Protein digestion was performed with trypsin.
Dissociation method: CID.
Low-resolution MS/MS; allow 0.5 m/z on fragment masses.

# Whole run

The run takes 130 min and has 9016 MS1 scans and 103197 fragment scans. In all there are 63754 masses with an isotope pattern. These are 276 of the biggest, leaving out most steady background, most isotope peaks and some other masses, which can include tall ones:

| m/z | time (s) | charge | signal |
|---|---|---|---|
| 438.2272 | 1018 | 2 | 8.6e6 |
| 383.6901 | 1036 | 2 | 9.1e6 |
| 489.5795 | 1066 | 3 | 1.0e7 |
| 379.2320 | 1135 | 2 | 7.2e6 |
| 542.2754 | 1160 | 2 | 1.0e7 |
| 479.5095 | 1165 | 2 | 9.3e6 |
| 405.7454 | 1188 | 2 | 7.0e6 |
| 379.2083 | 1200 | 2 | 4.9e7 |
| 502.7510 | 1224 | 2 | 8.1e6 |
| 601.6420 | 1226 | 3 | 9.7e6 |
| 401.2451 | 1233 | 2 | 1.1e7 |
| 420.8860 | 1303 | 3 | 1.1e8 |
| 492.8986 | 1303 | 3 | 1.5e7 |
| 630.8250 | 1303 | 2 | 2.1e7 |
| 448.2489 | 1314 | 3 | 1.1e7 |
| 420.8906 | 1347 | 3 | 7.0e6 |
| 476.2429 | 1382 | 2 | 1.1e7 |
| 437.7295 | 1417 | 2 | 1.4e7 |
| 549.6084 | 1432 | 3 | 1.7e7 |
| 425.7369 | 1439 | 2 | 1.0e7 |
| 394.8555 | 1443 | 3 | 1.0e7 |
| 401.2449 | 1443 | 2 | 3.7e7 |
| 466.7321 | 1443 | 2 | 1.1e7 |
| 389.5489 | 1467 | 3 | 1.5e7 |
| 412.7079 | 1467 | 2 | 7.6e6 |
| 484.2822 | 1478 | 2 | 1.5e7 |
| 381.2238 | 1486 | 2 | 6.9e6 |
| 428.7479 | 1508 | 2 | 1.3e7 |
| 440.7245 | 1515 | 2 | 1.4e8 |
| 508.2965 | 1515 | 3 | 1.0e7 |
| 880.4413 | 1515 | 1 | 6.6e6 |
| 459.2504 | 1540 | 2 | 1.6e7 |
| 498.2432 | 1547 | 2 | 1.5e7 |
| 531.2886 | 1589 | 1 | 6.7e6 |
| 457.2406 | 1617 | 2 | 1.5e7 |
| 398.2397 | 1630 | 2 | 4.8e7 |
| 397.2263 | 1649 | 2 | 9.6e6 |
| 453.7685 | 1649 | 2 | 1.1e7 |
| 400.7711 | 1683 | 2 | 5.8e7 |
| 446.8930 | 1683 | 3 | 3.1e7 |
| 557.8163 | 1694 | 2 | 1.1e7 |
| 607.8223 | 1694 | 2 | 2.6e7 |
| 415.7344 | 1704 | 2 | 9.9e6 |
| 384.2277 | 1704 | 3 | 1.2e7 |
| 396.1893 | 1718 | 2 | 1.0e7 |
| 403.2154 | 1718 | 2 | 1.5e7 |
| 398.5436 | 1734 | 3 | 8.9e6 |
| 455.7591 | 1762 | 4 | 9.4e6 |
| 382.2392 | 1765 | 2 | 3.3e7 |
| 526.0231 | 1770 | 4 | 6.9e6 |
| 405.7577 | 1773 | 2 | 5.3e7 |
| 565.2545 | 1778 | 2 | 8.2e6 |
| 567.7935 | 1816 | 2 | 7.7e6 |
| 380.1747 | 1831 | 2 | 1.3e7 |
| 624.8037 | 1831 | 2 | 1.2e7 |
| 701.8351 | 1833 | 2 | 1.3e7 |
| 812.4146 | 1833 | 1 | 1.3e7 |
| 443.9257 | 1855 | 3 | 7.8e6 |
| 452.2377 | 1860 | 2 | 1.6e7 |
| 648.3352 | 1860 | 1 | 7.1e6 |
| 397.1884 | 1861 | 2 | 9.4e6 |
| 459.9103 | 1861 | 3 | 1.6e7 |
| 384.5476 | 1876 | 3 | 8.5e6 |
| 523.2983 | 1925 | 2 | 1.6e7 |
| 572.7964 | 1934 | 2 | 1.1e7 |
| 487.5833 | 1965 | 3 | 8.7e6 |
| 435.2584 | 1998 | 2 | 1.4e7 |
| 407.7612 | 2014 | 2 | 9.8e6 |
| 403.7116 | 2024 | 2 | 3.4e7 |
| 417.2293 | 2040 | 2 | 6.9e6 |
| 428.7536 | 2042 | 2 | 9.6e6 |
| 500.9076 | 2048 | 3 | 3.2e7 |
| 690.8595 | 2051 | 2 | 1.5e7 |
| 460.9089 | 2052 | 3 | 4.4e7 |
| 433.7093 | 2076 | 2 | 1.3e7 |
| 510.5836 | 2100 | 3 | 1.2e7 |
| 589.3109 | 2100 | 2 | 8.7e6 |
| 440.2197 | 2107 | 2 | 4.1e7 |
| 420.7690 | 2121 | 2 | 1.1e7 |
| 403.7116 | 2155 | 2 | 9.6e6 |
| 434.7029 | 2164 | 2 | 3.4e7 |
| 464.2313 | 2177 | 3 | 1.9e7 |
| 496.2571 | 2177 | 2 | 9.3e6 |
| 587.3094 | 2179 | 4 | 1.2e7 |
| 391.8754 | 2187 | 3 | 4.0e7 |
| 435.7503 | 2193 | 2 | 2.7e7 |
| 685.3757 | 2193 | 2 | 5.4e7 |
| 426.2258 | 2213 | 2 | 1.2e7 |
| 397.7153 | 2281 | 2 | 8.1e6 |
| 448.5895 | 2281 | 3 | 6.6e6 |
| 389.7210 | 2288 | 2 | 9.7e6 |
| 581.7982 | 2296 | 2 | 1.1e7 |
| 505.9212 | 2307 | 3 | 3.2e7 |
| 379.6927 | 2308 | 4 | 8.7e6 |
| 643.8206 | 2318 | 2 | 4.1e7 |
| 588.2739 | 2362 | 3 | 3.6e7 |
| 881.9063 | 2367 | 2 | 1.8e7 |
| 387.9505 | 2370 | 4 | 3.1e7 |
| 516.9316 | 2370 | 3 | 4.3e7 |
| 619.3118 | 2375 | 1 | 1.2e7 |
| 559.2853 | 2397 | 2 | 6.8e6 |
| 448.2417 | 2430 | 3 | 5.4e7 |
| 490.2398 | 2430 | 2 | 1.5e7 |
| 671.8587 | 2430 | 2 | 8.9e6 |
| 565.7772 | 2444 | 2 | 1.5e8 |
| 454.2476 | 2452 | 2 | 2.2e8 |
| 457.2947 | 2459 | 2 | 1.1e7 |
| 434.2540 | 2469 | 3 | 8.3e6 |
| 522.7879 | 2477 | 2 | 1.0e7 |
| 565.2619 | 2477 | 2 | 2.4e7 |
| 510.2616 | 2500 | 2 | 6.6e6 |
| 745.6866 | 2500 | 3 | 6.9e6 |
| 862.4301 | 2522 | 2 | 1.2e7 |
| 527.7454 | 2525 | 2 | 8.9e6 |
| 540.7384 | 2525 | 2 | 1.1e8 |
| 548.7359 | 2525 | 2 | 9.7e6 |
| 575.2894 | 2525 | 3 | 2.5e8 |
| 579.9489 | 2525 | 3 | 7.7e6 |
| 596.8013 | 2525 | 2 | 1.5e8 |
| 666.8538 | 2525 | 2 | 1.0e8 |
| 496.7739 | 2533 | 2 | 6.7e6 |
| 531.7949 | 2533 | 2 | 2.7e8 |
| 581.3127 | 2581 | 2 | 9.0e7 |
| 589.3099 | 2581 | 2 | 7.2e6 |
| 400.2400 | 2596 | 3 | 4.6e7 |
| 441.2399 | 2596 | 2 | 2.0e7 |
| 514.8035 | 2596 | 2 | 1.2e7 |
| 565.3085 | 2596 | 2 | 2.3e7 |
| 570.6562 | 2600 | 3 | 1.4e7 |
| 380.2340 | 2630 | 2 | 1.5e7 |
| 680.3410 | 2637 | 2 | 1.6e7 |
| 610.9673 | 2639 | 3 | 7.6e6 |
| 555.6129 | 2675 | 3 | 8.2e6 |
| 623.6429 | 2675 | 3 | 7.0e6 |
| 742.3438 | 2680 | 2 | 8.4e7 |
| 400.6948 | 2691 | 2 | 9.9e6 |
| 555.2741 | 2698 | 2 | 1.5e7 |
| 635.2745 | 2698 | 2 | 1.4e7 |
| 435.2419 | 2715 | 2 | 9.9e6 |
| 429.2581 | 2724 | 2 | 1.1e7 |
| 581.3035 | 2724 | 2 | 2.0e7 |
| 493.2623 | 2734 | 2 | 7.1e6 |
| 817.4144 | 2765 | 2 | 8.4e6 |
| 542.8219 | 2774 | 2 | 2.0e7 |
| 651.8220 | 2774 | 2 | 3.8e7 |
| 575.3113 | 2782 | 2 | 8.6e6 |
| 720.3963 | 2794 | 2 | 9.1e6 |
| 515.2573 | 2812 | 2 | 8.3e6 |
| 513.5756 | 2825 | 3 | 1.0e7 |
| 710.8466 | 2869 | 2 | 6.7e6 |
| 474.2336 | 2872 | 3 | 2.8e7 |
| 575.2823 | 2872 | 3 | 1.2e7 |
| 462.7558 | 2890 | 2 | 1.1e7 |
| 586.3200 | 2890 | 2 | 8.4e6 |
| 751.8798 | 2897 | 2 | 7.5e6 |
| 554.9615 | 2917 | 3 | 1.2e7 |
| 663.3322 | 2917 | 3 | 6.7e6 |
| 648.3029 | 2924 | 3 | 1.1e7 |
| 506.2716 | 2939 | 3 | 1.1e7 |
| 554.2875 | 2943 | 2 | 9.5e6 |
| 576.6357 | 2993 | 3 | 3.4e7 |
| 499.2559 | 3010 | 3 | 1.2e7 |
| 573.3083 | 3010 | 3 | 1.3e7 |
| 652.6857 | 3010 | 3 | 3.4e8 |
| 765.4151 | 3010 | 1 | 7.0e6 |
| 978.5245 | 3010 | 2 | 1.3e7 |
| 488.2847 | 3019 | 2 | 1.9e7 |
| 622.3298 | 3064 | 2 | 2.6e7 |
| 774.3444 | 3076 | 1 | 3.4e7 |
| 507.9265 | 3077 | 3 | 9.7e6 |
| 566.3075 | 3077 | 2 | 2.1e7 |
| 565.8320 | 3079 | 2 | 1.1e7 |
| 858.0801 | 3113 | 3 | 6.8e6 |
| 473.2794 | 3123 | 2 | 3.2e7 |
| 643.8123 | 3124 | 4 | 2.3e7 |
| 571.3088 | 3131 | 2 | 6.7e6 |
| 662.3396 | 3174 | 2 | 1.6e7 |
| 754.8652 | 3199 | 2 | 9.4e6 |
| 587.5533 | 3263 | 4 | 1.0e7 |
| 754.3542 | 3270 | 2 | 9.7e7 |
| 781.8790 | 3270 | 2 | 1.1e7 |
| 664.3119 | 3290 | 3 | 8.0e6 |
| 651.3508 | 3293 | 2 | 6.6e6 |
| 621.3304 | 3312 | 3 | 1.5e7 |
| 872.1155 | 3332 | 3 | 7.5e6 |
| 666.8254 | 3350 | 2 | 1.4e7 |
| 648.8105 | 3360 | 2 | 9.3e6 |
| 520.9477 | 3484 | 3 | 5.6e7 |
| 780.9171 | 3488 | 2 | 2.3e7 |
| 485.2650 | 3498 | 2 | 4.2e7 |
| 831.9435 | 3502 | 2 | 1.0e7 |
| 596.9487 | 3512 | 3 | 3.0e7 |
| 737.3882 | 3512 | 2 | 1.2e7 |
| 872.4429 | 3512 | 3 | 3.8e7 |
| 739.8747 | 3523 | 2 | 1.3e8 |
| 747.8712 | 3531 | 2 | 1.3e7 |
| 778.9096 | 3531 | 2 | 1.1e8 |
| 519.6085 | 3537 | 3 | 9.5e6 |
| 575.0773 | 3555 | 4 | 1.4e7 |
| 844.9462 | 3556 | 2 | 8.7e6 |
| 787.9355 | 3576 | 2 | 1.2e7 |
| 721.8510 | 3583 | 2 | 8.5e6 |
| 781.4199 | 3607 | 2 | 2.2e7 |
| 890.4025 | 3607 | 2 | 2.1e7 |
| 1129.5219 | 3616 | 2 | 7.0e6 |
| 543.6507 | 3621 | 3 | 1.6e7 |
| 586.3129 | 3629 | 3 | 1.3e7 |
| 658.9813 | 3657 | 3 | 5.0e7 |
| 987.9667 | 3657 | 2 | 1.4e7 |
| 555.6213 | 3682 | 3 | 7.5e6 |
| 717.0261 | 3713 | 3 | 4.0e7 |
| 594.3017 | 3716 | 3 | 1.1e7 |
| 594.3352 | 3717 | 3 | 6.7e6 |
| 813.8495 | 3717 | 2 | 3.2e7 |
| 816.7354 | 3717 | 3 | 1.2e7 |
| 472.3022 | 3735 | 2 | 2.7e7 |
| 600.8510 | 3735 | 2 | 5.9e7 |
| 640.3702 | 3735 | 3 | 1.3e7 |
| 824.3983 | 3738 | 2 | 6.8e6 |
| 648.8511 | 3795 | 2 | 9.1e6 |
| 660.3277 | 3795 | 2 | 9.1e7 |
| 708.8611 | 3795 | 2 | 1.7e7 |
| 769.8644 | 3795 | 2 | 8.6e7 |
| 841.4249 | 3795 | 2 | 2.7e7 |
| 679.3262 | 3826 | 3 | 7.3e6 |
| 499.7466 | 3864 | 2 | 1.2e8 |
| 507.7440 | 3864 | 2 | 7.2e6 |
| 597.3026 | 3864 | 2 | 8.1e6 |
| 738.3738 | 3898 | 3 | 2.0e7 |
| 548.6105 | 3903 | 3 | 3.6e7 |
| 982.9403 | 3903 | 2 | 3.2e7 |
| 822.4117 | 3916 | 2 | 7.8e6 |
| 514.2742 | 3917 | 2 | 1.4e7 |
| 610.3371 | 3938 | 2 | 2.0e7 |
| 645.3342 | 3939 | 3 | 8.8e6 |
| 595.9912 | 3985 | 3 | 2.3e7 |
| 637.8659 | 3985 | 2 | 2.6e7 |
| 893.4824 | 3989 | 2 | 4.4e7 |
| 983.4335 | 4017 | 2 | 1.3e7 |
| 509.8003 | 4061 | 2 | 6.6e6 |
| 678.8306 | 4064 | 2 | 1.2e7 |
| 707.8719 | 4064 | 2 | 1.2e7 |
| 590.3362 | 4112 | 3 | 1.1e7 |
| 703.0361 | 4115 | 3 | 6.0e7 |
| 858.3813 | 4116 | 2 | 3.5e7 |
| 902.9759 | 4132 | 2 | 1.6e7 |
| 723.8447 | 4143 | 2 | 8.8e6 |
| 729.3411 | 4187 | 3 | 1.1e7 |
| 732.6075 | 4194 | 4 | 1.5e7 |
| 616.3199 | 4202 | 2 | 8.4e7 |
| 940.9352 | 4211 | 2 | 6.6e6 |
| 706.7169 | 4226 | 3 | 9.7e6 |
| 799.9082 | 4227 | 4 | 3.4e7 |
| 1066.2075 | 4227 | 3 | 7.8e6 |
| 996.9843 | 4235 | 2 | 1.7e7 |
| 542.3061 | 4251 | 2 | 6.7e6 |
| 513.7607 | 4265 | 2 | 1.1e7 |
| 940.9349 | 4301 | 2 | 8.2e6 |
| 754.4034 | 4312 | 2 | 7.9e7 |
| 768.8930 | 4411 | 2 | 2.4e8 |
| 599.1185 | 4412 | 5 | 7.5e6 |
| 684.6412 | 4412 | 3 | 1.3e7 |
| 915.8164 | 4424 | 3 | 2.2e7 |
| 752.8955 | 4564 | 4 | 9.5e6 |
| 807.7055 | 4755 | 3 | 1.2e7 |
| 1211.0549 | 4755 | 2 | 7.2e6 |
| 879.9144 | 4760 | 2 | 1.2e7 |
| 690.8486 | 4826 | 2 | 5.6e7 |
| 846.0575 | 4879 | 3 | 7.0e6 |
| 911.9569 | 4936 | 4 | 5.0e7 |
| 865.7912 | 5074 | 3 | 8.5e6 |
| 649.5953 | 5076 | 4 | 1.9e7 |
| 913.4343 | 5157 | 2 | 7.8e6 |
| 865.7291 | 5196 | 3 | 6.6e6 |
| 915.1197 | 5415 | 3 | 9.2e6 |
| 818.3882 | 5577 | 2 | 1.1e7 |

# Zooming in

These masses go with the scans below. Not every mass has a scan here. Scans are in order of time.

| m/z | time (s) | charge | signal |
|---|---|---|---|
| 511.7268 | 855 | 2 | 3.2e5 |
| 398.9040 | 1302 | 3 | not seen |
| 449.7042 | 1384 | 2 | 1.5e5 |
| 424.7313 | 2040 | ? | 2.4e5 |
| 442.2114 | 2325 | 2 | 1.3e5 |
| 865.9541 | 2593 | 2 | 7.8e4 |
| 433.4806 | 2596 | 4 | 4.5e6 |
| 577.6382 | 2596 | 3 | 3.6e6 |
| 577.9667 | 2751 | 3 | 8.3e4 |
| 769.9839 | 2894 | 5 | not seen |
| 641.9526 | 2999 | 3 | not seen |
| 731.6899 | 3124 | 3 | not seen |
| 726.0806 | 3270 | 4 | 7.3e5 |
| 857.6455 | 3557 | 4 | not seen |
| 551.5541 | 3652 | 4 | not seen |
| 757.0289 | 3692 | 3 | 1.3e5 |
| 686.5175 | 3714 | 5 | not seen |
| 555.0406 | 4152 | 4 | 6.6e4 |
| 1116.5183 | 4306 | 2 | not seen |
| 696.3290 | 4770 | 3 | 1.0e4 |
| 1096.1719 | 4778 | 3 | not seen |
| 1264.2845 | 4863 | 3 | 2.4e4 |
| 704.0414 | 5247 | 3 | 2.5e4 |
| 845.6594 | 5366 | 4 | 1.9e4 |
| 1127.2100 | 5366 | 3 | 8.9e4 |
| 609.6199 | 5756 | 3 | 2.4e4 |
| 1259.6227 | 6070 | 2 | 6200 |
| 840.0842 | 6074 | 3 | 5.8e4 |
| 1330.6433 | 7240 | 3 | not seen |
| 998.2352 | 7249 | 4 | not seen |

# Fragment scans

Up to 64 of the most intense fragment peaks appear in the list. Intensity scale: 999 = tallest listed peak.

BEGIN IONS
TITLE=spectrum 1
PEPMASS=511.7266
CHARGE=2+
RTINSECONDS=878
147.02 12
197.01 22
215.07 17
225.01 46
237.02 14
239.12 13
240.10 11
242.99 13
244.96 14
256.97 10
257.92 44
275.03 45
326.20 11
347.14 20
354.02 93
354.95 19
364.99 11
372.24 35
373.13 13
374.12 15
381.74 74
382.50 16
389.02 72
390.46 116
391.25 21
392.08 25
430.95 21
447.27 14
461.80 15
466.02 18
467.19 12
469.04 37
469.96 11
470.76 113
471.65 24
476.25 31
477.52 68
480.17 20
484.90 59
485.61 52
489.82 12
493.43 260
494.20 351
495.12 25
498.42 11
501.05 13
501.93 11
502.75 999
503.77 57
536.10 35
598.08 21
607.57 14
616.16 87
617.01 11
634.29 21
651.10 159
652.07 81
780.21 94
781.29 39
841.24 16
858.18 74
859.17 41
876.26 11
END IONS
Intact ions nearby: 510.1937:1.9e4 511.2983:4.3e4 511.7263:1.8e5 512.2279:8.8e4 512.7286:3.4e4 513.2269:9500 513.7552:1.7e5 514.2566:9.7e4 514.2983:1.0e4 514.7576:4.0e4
What each peak is: y2+ +QK = 275.03, y3+ +N = 389.02, y4+ +M(ox) = 536.10, y5+ +D = 651.10, y6+ +E = 780.21, y6++ = 390.46, b2-H2O+ = 225.01, b3-H2O+ = 354.02, b4-H2O+ = 469.04, b5-H2O+ = 616.16, b7-H2O+ = 858.18, parent-H2O++ = 502.75, b3-H2O+ iso1 = 354.95, b4-H2O+ iso1 = 469.96, b5-H2O+ iso1 = 617.01, y5+ iso1 = 652.07, y6+ iso1 = 781.29
Peptide: ELEDM(ox)NQK (prob. 95%)

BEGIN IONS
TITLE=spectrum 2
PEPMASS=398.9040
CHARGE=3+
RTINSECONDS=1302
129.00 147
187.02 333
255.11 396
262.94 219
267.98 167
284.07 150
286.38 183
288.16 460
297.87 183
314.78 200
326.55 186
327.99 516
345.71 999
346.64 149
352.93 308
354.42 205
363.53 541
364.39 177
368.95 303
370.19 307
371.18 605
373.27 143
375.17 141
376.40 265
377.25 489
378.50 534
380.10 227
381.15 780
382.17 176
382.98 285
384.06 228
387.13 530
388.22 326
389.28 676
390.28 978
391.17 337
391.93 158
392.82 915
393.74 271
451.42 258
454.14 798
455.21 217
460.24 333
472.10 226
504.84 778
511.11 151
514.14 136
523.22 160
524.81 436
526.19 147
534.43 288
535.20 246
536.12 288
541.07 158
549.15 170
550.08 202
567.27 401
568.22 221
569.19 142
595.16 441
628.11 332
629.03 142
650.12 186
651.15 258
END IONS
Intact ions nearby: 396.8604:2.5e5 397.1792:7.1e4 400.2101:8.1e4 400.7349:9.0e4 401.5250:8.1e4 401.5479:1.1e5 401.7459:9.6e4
What each peak is: y4+ = 541.07, y5+ +S = 628.11, y5++ = 314.78, y6++ +L = 371.18, b4+ = 454.14, b5+ +L = 567.27, b6++ +S = 327.99, b9++ +QEH = 524.81, a1+ or y1-H2O+ = 129.00, y2+ or b5++ = 284.07, parent-H2O+++ = 392.82, b4+ iso1 = 455.21, y5+ iso1 = 629.03
Peptide: RLLALSQEHK (prob. 98%)

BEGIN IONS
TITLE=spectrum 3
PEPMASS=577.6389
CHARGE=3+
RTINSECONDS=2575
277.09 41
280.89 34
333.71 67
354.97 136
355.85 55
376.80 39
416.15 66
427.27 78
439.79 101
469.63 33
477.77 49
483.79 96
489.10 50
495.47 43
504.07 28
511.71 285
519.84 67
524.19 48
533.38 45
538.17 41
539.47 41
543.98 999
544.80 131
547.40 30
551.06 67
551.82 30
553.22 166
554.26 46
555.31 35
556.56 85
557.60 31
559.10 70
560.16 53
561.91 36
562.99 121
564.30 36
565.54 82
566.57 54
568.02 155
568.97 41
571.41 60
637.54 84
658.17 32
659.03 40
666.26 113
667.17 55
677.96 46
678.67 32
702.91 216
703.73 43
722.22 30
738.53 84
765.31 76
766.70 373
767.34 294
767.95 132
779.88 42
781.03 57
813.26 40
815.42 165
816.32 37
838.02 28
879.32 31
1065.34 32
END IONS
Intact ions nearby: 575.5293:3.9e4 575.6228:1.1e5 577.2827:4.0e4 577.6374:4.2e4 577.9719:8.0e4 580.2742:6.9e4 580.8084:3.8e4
What each peak is: y3+ +QLR = 416.15, y4+ +H = 553.22, y5+ +L = 666.26, y6+ +V = 765.31, y7++ +L = 439.79, y10++ +EHE = 637.54, y11++ +M = 702.91, y12++ +A = 738.53, y13++ +G = 766.70, y13+++ = 511.71, y14++ +P = 815.42, y14+++ = 543.98, b8++ = 427.27, b9++ +L = 483.79, b10+ +V = 1065.34, b10++ = 533.38, b12++ +LH = 658.17, b13++ +Q = 722.22, y4+ iso1 = 554.26, y5+ iso1 = 667.17
Peptide: TPGAMEHELVLHQLR (prob. 99%)

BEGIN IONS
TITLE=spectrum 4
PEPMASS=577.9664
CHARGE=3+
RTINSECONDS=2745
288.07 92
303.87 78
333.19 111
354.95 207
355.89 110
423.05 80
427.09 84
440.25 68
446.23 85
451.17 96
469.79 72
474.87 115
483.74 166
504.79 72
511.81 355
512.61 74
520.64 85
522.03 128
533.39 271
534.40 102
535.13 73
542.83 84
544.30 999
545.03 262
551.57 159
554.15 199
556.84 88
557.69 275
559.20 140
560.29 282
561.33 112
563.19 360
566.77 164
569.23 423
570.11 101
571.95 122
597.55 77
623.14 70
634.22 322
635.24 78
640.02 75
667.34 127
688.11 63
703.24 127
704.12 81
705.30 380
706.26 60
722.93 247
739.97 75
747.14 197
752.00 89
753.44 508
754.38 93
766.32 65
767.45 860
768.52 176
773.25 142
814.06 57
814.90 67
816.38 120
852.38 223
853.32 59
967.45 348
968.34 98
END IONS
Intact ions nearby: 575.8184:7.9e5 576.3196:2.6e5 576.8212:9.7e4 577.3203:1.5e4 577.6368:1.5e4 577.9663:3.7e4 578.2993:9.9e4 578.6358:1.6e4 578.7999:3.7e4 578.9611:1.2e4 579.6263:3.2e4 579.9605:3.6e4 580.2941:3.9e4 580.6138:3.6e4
Against scan 3, the neutral mass is about 0.98 Da heavier. Shared peaks include that scan's b8++, b9++, b10++, y11++ and y14+++.
What each peak is: y2+ +LR = 288.07, y4+ +HQ(deam) = 554.15, y5+ +L = 667.34, y6+ +V = 766.32, y8++ +EL = 504.79, y11++ +MEH = 703.24, y13++ +GA = 767.45, y14++ +P = 816.38, y14+++ = 544.30, b8++ = 427.09, b9++ +L = 483.74, b10++ +V = 533.39, b13++ +LHQ(deam) = 722.93, b6-H2O+ = 569.23, b9-H2O++ = 474.87, b6-H2O+ iso1 = 570.11
Peptide: TPGAMEHELVLHQ(deam)LR (prob. 98%)

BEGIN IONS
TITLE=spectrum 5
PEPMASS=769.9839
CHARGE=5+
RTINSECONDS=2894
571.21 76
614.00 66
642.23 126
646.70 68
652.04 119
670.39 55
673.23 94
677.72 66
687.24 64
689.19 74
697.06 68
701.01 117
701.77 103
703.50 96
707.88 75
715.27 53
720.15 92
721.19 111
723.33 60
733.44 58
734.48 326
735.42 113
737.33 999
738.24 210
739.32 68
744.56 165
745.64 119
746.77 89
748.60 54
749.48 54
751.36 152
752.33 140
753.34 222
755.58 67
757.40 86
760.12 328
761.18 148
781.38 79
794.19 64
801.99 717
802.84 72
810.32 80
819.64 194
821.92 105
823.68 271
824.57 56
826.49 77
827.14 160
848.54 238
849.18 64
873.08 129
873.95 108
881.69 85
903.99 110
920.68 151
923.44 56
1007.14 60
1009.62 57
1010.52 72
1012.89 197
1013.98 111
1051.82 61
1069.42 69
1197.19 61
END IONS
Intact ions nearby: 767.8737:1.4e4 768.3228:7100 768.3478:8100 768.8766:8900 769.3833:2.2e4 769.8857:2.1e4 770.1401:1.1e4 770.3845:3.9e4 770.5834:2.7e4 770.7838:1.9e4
What each peak is: y6+ = 753.34, y14++ = 744.56, y17++ +VSA = 873.08, y26+++ = 903.99, y29+++ +PET = 1012.89, b6+ = 571.21, b7+ +A = 642.23, b9+ +PA = 810.32, b16++ = 801.99, b22+++ = 734.48, b25+++ +SAP = 819.64, b8-H2O+ = 721.19
Peptide: APSSLDAPAPETAC(cam)PHSGFAHVSAPTAGGTHITQVHIR (prob. 90%)

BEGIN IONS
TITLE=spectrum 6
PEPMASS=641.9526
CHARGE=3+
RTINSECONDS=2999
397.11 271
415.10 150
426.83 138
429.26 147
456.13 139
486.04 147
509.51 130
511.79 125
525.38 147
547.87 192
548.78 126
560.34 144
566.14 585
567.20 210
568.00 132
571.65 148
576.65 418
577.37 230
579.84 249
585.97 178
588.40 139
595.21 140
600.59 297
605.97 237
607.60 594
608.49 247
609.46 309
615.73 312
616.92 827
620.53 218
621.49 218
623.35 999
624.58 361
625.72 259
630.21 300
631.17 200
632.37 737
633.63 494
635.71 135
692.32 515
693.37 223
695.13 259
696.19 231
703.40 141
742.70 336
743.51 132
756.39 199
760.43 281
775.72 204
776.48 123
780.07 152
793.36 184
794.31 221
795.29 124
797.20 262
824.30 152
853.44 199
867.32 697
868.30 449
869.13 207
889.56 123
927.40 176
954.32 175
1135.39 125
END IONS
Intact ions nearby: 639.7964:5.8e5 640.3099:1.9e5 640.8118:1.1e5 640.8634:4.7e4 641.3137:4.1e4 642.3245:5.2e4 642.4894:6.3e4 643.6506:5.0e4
What each peak is: y5+ = 595.21, y6+ +P = 692.32, y7+ +T = 793.36, y11++ = 633.63, b9++ = 566.14, b10++ +T = 616.92, b15++ = 889.56, y5-H2O+ = 577.37, y6+ iso1 = 693.37
Peptide: HN(deam)NC(cam)MAEC(cam)LTPTIYAK (prob. 50%) or HNN(deam)C(cam)MAEC(cam)LTPTIYAK (prob. 40%)
The peaks do not settle the modification site.

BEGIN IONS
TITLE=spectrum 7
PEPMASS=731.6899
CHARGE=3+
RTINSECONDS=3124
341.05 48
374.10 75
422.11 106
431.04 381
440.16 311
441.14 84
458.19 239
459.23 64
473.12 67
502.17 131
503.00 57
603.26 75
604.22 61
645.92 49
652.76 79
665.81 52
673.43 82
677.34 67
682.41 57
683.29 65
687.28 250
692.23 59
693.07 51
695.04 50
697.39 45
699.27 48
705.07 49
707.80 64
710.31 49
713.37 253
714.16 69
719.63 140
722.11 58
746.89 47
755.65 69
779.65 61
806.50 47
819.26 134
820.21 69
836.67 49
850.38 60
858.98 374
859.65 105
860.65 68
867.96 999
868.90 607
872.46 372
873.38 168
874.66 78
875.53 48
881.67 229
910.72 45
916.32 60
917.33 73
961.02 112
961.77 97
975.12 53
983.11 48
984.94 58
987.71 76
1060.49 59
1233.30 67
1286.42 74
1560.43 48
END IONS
What each peak is: y3+ +AQR = 374.10, y4+ +G = 431.04, y5+ +A = 502.17, y6+ +T = 603.26, y8+ +SE = 819.26, y17++ = 867.96, y18++ +V = 917.33, y19++ +S = 961.02, b5+ = 458.19, b7+ +PQ = 683.29, b14++ = 687.28, b18++ = 881.67, y17-H2O++ = 858.98, b4-H2O+ = 341.05, b5-H2O+ = 440.16, b18-H2O++ = 872.46, b5-H2O+ iso1 = 441.14, b5+ iso1 = 459.23, y5+ iso1 = 503.00, y8+ iso1 = 820.21
Peptide: SLASVPQQN(deam)GFSGVSETAGAQR with an M+1 precursor (prob. 85%)

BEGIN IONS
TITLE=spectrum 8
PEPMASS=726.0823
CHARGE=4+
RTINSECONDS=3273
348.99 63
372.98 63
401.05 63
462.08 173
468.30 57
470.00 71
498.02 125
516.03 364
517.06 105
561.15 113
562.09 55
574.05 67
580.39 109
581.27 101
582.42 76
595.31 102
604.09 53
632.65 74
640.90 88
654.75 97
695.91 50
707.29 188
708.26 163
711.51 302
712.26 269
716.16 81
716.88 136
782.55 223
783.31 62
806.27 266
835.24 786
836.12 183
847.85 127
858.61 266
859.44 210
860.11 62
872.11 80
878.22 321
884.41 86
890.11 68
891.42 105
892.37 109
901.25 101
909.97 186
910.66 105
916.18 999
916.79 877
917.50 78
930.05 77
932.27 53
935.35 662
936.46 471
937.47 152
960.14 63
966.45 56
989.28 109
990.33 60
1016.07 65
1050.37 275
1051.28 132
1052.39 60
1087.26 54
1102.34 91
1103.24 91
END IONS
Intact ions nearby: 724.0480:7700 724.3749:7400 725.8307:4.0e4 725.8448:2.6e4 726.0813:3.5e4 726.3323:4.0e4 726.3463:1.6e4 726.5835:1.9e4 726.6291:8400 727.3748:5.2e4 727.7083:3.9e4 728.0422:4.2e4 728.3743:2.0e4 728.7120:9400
What each peak is: y6+ = 711.51, y15++ = 891.42, y16++ +H = 960.14, y21+++ = 782.55, y22+++ +A = 806.27, y23+++ +S = 835.24, y25+++ +GA = 878.22, y26+++ +N(deam) = 916.18, b9+ = 712.26, b14++ = 604.09, b19++ = 892.37, b6-NH3+ = 468.30, y14++ or b18-H2O++ = 847.85
Peptide: GPN(deam)GASAGVAAQHSQC(cam)FAAWYGHC(cam)PGLK with an M+1 precursor (prob. 90%)

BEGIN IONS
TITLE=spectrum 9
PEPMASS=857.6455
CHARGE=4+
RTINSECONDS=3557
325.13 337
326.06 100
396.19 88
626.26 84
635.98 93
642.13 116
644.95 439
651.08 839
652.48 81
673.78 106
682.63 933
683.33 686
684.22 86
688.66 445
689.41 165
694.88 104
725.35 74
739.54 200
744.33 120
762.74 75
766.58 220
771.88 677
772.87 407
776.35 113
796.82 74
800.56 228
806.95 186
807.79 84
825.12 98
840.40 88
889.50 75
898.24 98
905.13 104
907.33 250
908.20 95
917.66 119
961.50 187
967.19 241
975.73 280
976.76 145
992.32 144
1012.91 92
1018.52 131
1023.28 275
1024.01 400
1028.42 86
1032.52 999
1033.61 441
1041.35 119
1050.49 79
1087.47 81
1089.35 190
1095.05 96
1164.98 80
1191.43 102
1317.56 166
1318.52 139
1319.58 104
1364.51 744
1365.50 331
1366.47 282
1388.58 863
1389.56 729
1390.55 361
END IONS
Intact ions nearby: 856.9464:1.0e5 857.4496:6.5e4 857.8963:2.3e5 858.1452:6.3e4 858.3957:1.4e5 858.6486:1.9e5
What each peak is: y6+ = 776.35, y8+ +SE = 992.32, y12+ = 1364.51, y13++ +I = 739.54, y17++ = 961.50, y18+++ +C(cam) = 694.88, y26+++ = 1028.42, b11++ = 673.78, b15++ = 907.33, b16+++ +H = 651.08, b17++ +I = 1032.52, b17+++ = 688.66, b10-H2O+ = 1191.43, b23-H2O++ = 1317.56, y18++ or b27+++ = 1041.35, y12+ iso1 = 1365.50
Peptide: ESEKENYLSEHC(cam)PPLHIPGSMSEVQELC(cam)K (prob. 90%)

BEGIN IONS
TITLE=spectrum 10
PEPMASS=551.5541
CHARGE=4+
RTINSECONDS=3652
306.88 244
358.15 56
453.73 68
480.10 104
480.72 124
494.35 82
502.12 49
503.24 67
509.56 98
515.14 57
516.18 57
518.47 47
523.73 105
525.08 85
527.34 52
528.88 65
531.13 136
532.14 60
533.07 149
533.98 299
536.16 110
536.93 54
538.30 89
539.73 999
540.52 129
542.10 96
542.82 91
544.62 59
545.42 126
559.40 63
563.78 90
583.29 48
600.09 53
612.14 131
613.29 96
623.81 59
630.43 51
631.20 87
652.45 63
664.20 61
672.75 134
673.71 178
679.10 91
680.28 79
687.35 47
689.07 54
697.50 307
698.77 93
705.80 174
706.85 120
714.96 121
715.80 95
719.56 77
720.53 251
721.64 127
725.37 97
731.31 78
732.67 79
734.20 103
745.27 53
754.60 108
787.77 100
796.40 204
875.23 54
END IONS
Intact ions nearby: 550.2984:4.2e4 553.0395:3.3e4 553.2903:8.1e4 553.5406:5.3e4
What each peak is: y6++ = 306.88, y10++ = 523.73, y13++ +PIH = 697.50, y14++ +N = 754.60, b14++ = 714.96, b15++ +Y = 796.40
Peptide: APPPVAYNPIHSPSYPLAAIK (prob. 90%)

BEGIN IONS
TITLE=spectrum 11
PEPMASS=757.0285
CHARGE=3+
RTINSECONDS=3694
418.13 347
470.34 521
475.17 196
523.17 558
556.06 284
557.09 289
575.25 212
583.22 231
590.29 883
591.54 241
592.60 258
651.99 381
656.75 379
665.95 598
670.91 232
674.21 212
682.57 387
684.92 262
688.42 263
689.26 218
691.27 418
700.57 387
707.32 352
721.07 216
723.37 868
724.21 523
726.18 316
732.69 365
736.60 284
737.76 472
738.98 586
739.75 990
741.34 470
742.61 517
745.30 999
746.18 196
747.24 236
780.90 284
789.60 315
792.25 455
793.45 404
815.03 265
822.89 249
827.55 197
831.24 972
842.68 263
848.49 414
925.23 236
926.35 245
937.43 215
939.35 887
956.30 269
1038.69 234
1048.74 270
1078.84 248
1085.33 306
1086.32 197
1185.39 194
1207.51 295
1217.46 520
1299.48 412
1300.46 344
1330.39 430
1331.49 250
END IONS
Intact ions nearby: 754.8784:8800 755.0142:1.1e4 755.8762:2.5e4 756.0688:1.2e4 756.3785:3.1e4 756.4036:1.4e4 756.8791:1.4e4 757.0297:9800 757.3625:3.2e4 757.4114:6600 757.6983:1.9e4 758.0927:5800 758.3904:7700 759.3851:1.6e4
What each peak is: y4+ = 418.13, y5+ +G = 475.17, y6+ +N(deam) = 590.29, y7+ +T = 691.27, y8+ +T = 792.25, y9+ +F = 939.35, y9++ = 470.34, y21++ = 1078.84, b5+ = 556.06, b12+ = 1217.46, b13++ +I = 665.95, b14++ +F = 739.75, b15++ +T = 789.60, b18++ +TN(deam)G = 926.35, y7-NH3+ = 674.21, y12-NH3+ = 1207.51, b13-H2O++ = 656.75, b15-H2O++ = 780.90
Peptide: IVNDNPYGN(deam)GTAIFTTN(deam)GATAR (prob. 50%) or IVNDN(deam)PYGNGTAIFTTN(deam)GATAR (prob. 15%) or IVN(deam)DNPYGNGTAIFTTN(deam)GATAR (prob. 15%)
The peaks do not settle the modification site.

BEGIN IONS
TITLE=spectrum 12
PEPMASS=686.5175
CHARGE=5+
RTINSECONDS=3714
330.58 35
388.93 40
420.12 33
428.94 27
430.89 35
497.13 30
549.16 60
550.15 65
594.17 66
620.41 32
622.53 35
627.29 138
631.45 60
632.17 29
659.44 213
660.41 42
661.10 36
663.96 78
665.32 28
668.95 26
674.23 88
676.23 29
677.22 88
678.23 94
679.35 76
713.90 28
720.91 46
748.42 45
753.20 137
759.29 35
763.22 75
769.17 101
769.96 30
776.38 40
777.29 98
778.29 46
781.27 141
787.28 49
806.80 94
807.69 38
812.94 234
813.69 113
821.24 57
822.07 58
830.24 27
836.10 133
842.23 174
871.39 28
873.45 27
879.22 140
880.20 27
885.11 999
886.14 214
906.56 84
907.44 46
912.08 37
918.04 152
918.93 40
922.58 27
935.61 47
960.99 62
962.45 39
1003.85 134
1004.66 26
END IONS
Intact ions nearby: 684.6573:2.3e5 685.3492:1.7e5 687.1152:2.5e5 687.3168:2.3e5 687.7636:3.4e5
What each peak is: y3+ +LC(cam)K = 420.12, y4+ +E = 549.16, y5+ +Q = 677.22, y6+ +V = 776.38, b20+++ = 769.17, b23+++ +MSE = 885.11, b24+++ +V = 918.04, b26+++ +QE = 1003.85, y5-H2O+ = 659.44, y5-H2O+ iso1 = 660.41
Peptide: ESEKENYLSEHC(cam)PPLHIPGSMSEVQELC(cam)K with an M+1 precursor (prob. 85%)

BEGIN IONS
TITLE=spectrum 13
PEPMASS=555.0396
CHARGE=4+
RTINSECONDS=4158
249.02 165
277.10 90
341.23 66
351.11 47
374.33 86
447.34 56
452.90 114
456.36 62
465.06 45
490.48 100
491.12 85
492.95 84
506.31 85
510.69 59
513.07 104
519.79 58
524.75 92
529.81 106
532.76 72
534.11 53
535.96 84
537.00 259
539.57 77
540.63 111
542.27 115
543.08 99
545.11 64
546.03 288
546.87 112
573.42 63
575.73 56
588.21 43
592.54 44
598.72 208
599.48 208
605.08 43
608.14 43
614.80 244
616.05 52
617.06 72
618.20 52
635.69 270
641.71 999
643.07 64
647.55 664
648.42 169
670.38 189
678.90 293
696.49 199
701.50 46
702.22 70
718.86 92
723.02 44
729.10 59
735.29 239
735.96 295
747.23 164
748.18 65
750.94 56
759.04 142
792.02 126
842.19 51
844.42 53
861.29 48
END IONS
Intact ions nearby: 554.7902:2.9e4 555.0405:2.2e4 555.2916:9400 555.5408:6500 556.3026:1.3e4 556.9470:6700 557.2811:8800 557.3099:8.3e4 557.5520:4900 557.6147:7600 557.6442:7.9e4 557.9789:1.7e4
What each peak is: y3+ +HGK = 341.23, y4+ +D = 456.36, y11++ = 614.80, y12++ +Q = 678.90, y13++ +L = 735.29, y14++ +L = 792.02, y17+++ +QQT = 647.55, b2+ +LY = 277.10, b6+ = 747.23, b12++ = 701.50, b13++ +D = 759.04, y17-H2O+++ or y17-NH3+++ = 641.71, b6+ iso1 = 748.18
Peptide: LYQQTLLQDGLKDMLDHGK with an M+1 precursor (prob. 85%)

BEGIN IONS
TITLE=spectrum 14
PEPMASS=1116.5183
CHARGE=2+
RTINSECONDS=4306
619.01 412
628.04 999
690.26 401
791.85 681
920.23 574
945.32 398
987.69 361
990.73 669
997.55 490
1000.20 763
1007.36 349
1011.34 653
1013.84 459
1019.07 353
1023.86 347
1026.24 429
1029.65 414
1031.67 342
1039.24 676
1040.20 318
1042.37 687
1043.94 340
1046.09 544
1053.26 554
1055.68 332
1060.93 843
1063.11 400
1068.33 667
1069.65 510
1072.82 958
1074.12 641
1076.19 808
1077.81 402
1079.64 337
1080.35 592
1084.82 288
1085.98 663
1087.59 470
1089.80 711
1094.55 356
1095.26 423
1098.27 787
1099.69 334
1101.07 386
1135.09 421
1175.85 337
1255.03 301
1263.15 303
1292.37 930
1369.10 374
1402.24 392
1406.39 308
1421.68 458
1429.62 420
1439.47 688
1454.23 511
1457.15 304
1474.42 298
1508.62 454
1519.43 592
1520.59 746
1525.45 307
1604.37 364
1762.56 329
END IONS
What each peak is: y5+ = 619.01, y6+ +A = 690.26, y10+ = 1076.19, y12+ +SE = 1292.37, y13+ +Q(deam) = 1421.68, y14+ +V = 1520.59, y17++ +QLQ = 945.32, b13+ = 1429.62
Peptide: NDLQLQVQ(deam)SEADSLADAEER (prob. 55%)

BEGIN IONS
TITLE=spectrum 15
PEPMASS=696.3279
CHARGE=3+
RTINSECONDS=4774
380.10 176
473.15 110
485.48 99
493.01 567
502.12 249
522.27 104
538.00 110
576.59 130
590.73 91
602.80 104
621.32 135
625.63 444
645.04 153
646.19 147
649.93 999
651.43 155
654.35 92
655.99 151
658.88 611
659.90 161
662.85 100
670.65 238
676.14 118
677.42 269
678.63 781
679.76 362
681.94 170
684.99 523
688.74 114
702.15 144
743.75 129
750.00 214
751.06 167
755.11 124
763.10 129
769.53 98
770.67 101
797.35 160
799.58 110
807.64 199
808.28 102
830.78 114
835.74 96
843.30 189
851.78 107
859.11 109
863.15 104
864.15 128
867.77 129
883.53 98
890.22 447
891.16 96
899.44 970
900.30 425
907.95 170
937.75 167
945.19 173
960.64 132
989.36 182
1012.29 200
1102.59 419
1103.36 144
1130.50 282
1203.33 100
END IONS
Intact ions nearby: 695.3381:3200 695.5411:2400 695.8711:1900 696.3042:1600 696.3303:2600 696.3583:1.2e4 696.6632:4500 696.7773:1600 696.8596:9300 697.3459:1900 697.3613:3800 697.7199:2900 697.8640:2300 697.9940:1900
What each peak is: b14++ = 843.30, b11-H2O++ = 684.99, y5+ or y9++ = 473.15
Peptide: DHQPC(cam)IIFMDEIDAIGGR (prob. 40%)

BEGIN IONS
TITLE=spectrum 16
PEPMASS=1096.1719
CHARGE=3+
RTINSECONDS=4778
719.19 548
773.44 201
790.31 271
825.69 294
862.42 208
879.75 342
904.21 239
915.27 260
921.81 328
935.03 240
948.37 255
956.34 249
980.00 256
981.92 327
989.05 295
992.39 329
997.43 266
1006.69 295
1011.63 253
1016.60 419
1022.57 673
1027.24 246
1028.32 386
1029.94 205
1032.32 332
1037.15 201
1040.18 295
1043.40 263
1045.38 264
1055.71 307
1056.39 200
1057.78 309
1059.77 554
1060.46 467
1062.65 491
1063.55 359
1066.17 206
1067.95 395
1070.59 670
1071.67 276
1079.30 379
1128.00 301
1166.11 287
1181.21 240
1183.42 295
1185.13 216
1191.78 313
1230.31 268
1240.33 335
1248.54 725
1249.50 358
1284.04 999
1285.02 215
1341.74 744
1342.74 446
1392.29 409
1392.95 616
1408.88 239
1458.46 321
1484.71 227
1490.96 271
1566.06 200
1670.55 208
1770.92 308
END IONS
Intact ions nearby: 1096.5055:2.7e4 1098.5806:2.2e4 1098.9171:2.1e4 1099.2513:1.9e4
What each peak is: y7+ = 719.19, y8+ +A = 790.31, y10+ +EI = 1032.32, y26++ = 1392.95, b21++ = 1128.00, b22++ +E = 1191.78, b23++ +I = 1248.54, b24++ +A = 1284.04, b25++ +D = 1341.74, b26++ +T = 1392.29, b22-NH3++ or b22-H2O++ = 1183.42, b13+ or y14+ = 1458.46
Peptide: EEGGENRDQAQEDAQVAAEILEIADTPSGDK with an M+1 precursor (prob. 80%)

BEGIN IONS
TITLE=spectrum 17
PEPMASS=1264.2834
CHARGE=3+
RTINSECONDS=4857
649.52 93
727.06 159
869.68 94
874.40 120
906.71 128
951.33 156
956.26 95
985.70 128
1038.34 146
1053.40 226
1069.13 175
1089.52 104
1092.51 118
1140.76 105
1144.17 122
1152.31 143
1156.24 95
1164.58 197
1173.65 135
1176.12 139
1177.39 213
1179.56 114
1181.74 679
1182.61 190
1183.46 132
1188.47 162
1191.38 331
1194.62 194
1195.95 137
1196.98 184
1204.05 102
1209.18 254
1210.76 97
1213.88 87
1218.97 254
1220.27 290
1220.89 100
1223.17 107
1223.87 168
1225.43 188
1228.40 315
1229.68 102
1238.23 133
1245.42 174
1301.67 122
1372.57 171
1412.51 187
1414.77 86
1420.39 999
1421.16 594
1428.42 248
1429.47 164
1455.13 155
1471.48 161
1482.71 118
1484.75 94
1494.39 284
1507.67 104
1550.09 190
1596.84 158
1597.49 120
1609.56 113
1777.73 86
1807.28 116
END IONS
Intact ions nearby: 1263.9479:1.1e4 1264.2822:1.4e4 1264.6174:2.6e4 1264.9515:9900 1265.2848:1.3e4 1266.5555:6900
What each peak is: no ion series assigned
Peptide: not identified

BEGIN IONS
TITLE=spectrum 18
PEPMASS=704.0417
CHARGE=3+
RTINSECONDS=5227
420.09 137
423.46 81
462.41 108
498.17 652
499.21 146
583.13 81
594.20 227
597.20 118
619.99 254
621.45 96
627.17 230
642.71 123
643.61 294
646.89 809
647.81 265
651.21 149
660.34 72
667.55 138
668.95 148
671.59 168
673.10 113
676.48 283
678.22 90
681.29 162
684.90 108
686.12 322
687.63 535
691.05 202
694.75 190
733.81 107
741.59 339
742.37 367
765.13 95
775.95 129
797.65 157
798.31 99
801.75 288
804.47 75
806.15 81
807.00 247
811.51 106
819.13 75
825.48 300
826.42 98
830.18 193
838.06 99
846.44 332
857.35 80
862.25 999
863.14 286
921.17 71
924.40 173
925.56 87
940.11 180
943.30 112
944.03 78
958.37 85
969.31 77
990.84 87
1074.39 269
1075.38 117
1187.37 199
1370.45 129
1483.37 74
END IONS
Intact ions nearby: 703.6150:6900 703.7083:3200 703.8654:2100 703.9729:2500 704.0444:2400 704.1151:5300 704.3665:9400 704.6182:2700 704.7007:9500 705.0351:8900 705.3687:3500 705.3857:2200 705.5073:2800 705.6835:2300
What each peak is: y4+ = 498.17, y5+ +E = 627.17, b5+ = 597.20, b13++ = 742.37, y14-H2O++ = 804.47, b12-H2O++ = 676.48, y4+ iso1 = 499.21
Peptide: LLQEILENSESLLEPPER with an M+1 precursor (prob. 30%) or LLQEILEN(deam)SESLLEPPER (prob. 5%)
Deamidation and a 13C precursor both add about 1 Da.

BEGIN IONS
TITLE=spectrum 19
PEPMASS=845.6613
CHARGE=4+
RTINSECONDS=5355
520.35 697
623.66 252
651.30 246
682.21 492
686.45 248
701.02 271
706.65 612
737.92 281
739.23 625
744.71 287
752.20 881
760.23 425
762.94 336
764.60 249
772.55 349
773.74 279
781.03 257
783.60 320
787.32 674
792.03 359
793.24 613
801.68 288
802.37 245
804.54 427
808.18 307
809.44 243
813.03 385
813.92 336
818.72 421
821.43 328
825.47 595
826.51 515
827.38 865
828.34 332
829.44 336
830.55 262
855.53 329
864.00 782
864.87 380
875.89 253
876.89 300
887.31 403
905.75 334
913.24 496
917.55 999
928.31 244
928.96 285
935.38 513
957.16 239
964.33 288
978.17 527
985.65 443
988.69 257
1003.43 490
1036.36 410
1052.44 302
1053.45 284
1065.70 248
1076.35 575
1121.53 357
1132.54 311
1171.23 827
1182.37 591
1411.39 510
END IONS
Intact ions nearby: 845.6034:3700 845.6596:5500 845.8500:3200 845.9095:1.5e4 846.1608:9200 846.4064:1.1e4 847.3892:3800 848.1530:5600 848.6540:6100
What each peak is: y15++ = 864.00, y16++ +E = 928.31, y18++ +CL = 1036.36, b9+ = 804.54, b10+ +L = 917.55, b15++ = 762.94, b16++ +E = 827.38, b19++ +GSE = 964.33, b21++ +EW = 1121.53, b22++ +V = 1171.23, a11+ = 988.69
Peptide: IGAGGIDGYLVEYCLEGSEEWVPANKEPVER (prob. 90%)

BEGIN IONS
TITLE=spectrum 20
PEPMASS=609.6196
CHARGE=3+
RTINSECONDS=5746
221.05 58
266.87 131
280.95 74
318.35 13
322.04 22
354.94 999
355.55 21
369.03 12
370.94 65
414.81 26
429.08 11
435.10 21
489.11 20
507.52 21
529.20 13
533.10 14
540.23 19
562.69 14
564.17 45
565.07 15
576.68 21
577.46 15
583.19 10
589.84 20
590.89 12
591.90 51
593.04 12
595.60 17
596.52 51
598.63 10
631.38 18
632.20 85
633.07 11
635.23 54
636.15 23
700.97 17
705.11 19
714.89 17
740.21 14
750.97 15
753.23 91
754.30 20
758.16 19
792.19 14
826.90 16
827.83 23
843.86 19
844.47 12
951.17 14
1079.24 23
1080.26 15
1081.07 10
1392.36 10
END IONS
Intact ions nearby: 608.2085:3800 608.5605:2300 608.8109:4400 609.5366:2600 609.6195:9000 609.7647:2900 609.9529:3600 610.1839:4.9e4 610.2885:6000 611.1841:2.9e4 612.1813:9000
What each peak is: y2+ +FR = 322.04, y3+ +I = 435.10, y4+ +E = 564.17, b10+ = 1079.24, b12++ +LA = 632.20, b14++ +EI = 753.23, y4+ iso1 = 565.07, b10+ iso1 = 1080.26
Peptide: N(deam)ADGYIDAEELAEIFR (prob. 80%)

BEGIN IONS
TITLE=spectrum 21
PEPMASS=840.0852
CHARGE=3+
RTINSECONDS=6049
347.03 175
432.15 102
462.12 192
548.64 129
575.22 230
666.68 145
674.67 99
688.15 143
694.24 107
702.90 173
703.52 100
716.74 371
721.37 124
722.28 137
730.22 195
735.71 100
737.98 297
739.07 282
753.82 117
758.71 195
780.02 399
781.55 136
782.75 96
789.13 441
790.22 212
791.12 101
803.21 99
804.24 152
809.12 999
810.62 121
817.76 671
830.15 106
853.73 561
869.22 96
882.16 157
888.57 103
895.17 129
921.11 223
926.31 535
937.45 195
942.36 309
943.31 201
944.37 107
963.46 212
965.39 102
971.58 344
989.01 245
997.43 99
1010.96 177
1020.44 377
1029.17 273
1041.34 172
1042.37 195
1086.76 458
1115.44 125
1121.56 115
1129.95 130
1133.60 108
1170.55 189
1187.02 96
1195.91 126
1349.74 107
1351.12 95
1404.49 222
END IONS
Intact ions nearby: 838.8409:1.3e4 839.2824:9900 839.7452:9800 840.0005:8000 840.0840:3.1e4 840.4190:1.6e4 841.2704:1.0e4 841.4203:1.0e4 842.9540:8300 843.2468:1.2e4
What each peak is: y3+ +SLK = 347.03, y4+ +D = 462.12, y5+ +L = 575.22, y8+ +CTY = 942.36, y9+ +V = 1041.34, y10+ +E = 1170.55, y12+ +FS = 1404.49, y12++ = 702.90, y14++ +TV = 803.21, y18++ = 989.01, y22++ = 1195.91, b13++ = 674.67, b15++ +EV = 789.13, b19++ = 1029.17, b20++ +D = 1086.76, b21++ +S = 1129.95, b10-H2O+ = 997.43, b15-H2O++ = 780.02, b18-H2O++ = 963.46, y8+ iso1 = 943.31
Peptide: KVNAEGTVDTVFSEVCTYLDSLK (prob. 99%)

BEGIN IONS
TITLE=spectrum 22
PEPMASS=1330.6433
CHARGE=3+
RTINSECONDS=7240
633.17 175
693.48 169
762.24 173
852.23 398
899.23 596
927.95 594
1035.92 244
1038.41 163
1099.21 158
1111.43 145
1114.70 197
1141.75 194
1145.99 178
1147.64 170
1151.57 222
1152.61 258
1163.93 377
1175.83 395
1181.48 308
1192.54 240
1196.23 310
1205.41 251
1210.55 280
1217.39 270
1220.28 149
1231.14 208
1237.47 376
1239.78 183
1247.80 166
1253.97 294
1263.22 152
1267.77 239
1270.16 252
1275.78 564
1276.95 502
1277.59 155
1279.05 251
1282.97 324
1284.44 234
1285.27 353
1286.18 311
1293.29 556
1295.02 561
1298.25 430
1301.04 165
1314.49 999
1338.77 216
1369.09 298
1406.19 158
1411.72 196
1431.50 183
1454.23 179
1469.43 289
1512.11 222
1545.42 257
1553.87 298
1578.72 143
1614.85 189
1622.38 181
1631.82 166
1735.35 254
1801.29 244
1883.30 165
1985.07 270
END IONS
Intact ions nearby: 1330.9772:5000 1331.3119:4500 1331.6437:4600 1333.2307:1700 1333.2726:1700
What each peak is: y5+ = 633.17, y6+ +E = 762.24, y8+ +FE = 1038.41, y9+ +I = 1151.57, y10+ +Y = 1314.49, y11++ +A = 693.48, y30++ = 1578.72, b10+ = 1111.43, b22++ = 1145.99, b24++ +GA = 1210.55, b25++ +D = 1267.77, b27++ +AA = 1338.77, b31++ = 1614.85, b34++ +EPF = 1801.29
Peptide: VFIIETMGGYC(cam)GYLATMAGLAAGADAAYIFEEPFTIR (prob. 60%)

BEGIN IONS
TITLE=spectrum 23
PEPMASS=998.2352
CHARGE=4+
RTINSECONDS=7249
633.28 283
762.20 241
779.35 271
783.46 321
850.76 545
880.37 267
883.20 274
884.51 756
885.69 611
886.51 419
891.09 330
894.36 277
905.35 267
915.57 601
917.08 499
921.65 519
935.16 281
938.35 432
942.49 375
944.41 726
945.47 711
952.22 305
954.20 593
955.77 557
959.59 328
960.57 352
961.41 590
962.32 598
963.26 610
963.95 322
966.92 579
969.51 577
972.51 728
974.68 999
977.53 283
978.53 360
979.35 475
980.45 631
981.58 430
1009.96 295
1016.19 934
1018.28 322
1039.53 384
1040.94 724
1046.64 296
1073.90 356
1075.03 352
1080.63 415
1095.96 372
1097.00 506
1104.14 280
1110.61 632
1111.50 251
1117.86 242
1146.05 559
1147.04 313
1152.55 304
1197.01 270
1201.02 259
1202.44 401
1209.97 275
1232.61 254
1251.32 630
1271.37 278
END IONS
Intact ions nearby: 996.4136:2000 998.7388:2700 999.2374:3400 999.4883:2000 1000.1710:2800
What each peak is: y5+ = 633.28, y6+ +E = 762.20, b11+ = 1271.37, b21++ = 1110.61, b22++ +A = 1146.05, b24++ +GA = 1209.97, b24-H2O++ = 1201.02
Peptide: VFIIETMGGYC(cam)GYLATMAGLAAGADAAYIFEEPFTIR (prob. 90%)

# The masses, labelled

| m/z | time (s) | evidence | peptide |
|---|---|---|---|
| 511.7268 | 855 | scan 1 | ELEDM(ox)NQK |
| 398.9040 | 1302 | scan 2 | RLLALSQEHK |
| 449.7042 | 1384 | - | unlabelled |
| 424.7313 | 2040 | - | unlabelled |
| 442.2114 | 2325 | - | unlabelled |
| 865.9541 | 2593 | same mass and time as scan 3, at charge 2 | TPGAMEHELVLHQLR |
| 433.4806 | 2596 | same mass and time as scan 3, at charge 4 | TPGAMEHELVLHQLR |
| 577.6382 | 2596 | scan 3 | TPGAMEHELVLHQLR |
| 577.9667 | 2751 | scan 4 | TPGAMEHELVLHQ(deam)LR |
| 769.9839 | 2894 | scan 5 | APSSLDAPAPETAC(cam)PHSGFAHVSAPTAGGTHITQVHIR |
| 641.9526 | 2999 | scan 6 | HN(deam)NC(cam)MAEC(cam)LTPTIYAK (site uncertain) |
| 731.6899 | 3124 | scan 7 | SLASVPQQN(deam)GFSGVSETAGAQR with an M+1 precursor |
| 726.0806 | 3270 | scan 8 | GPN(deam)GASAGVAAQHSQC(cam)FAAWYGHC(cam)PGLK with an M+1 precursor |
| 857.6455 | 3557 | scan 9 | ESEKENYLSEHC(cam)PPLHIPGSMSEVQELC(cam)K |
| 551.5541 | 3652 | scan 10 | APPPVAYNPIHSPSYPLAAIK |
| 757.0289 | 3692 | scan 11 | IVNDNPYGN(deam)GTAIFTTN(deam)GATAR (site uncertain) |
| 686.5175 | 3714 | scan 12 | ESEKENYLSEHC(cam)PPLHIPGSMSEVQELC(cam)K with an M+1 precursor |
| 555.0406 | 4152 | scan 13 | LYQQTLLQDGLKDMLDHGK with an M+1 precursor |
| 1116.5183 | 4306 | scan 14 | NDLQLQVQ(deam)SEADSLADAEER (uncertain) |
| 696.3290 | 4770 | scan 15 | DHQPC(cam)IIFMDEIDAIGGR (only a guess) |
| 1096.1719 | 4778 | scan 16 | EEGGENRDQAQEDAQVAAEILEIADTPSGDK with an M+1 precursor (uncertain) |
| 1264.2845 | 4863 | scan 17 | unlabelled |
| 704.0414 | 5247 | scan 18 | LLQEILENSESLLEPPER with an M+1 precursor (only a guess) |
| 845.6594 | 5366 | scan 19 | IGAGGIDGYLVEYCLEGSEEWVPANKEPVER |
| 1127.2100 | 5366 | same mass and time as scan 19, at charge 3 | IGAGGIDGYLVEYCLEGSEEWVPANKEPVER |
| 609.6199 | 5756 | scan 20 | N(deam)ADGYIDAEELAEIFR (uncertain) |
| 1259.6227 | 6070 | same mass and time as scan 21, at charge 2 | KVNAEGTVDTVFSEVCTYLDSLK |
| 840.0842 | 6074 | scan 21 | KVNAEGTVDTVFSEVCTYLDSLK |
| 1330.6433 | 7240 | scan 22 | VFIIETMGGYC(cam)GYLATMAGLAAGADAAYIFEEPFTIR (uncertain) |
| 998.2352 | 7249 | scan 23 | VFIIETMGGYC(cam)GYLATMAGLAAGADAAYIFEEPFTIR |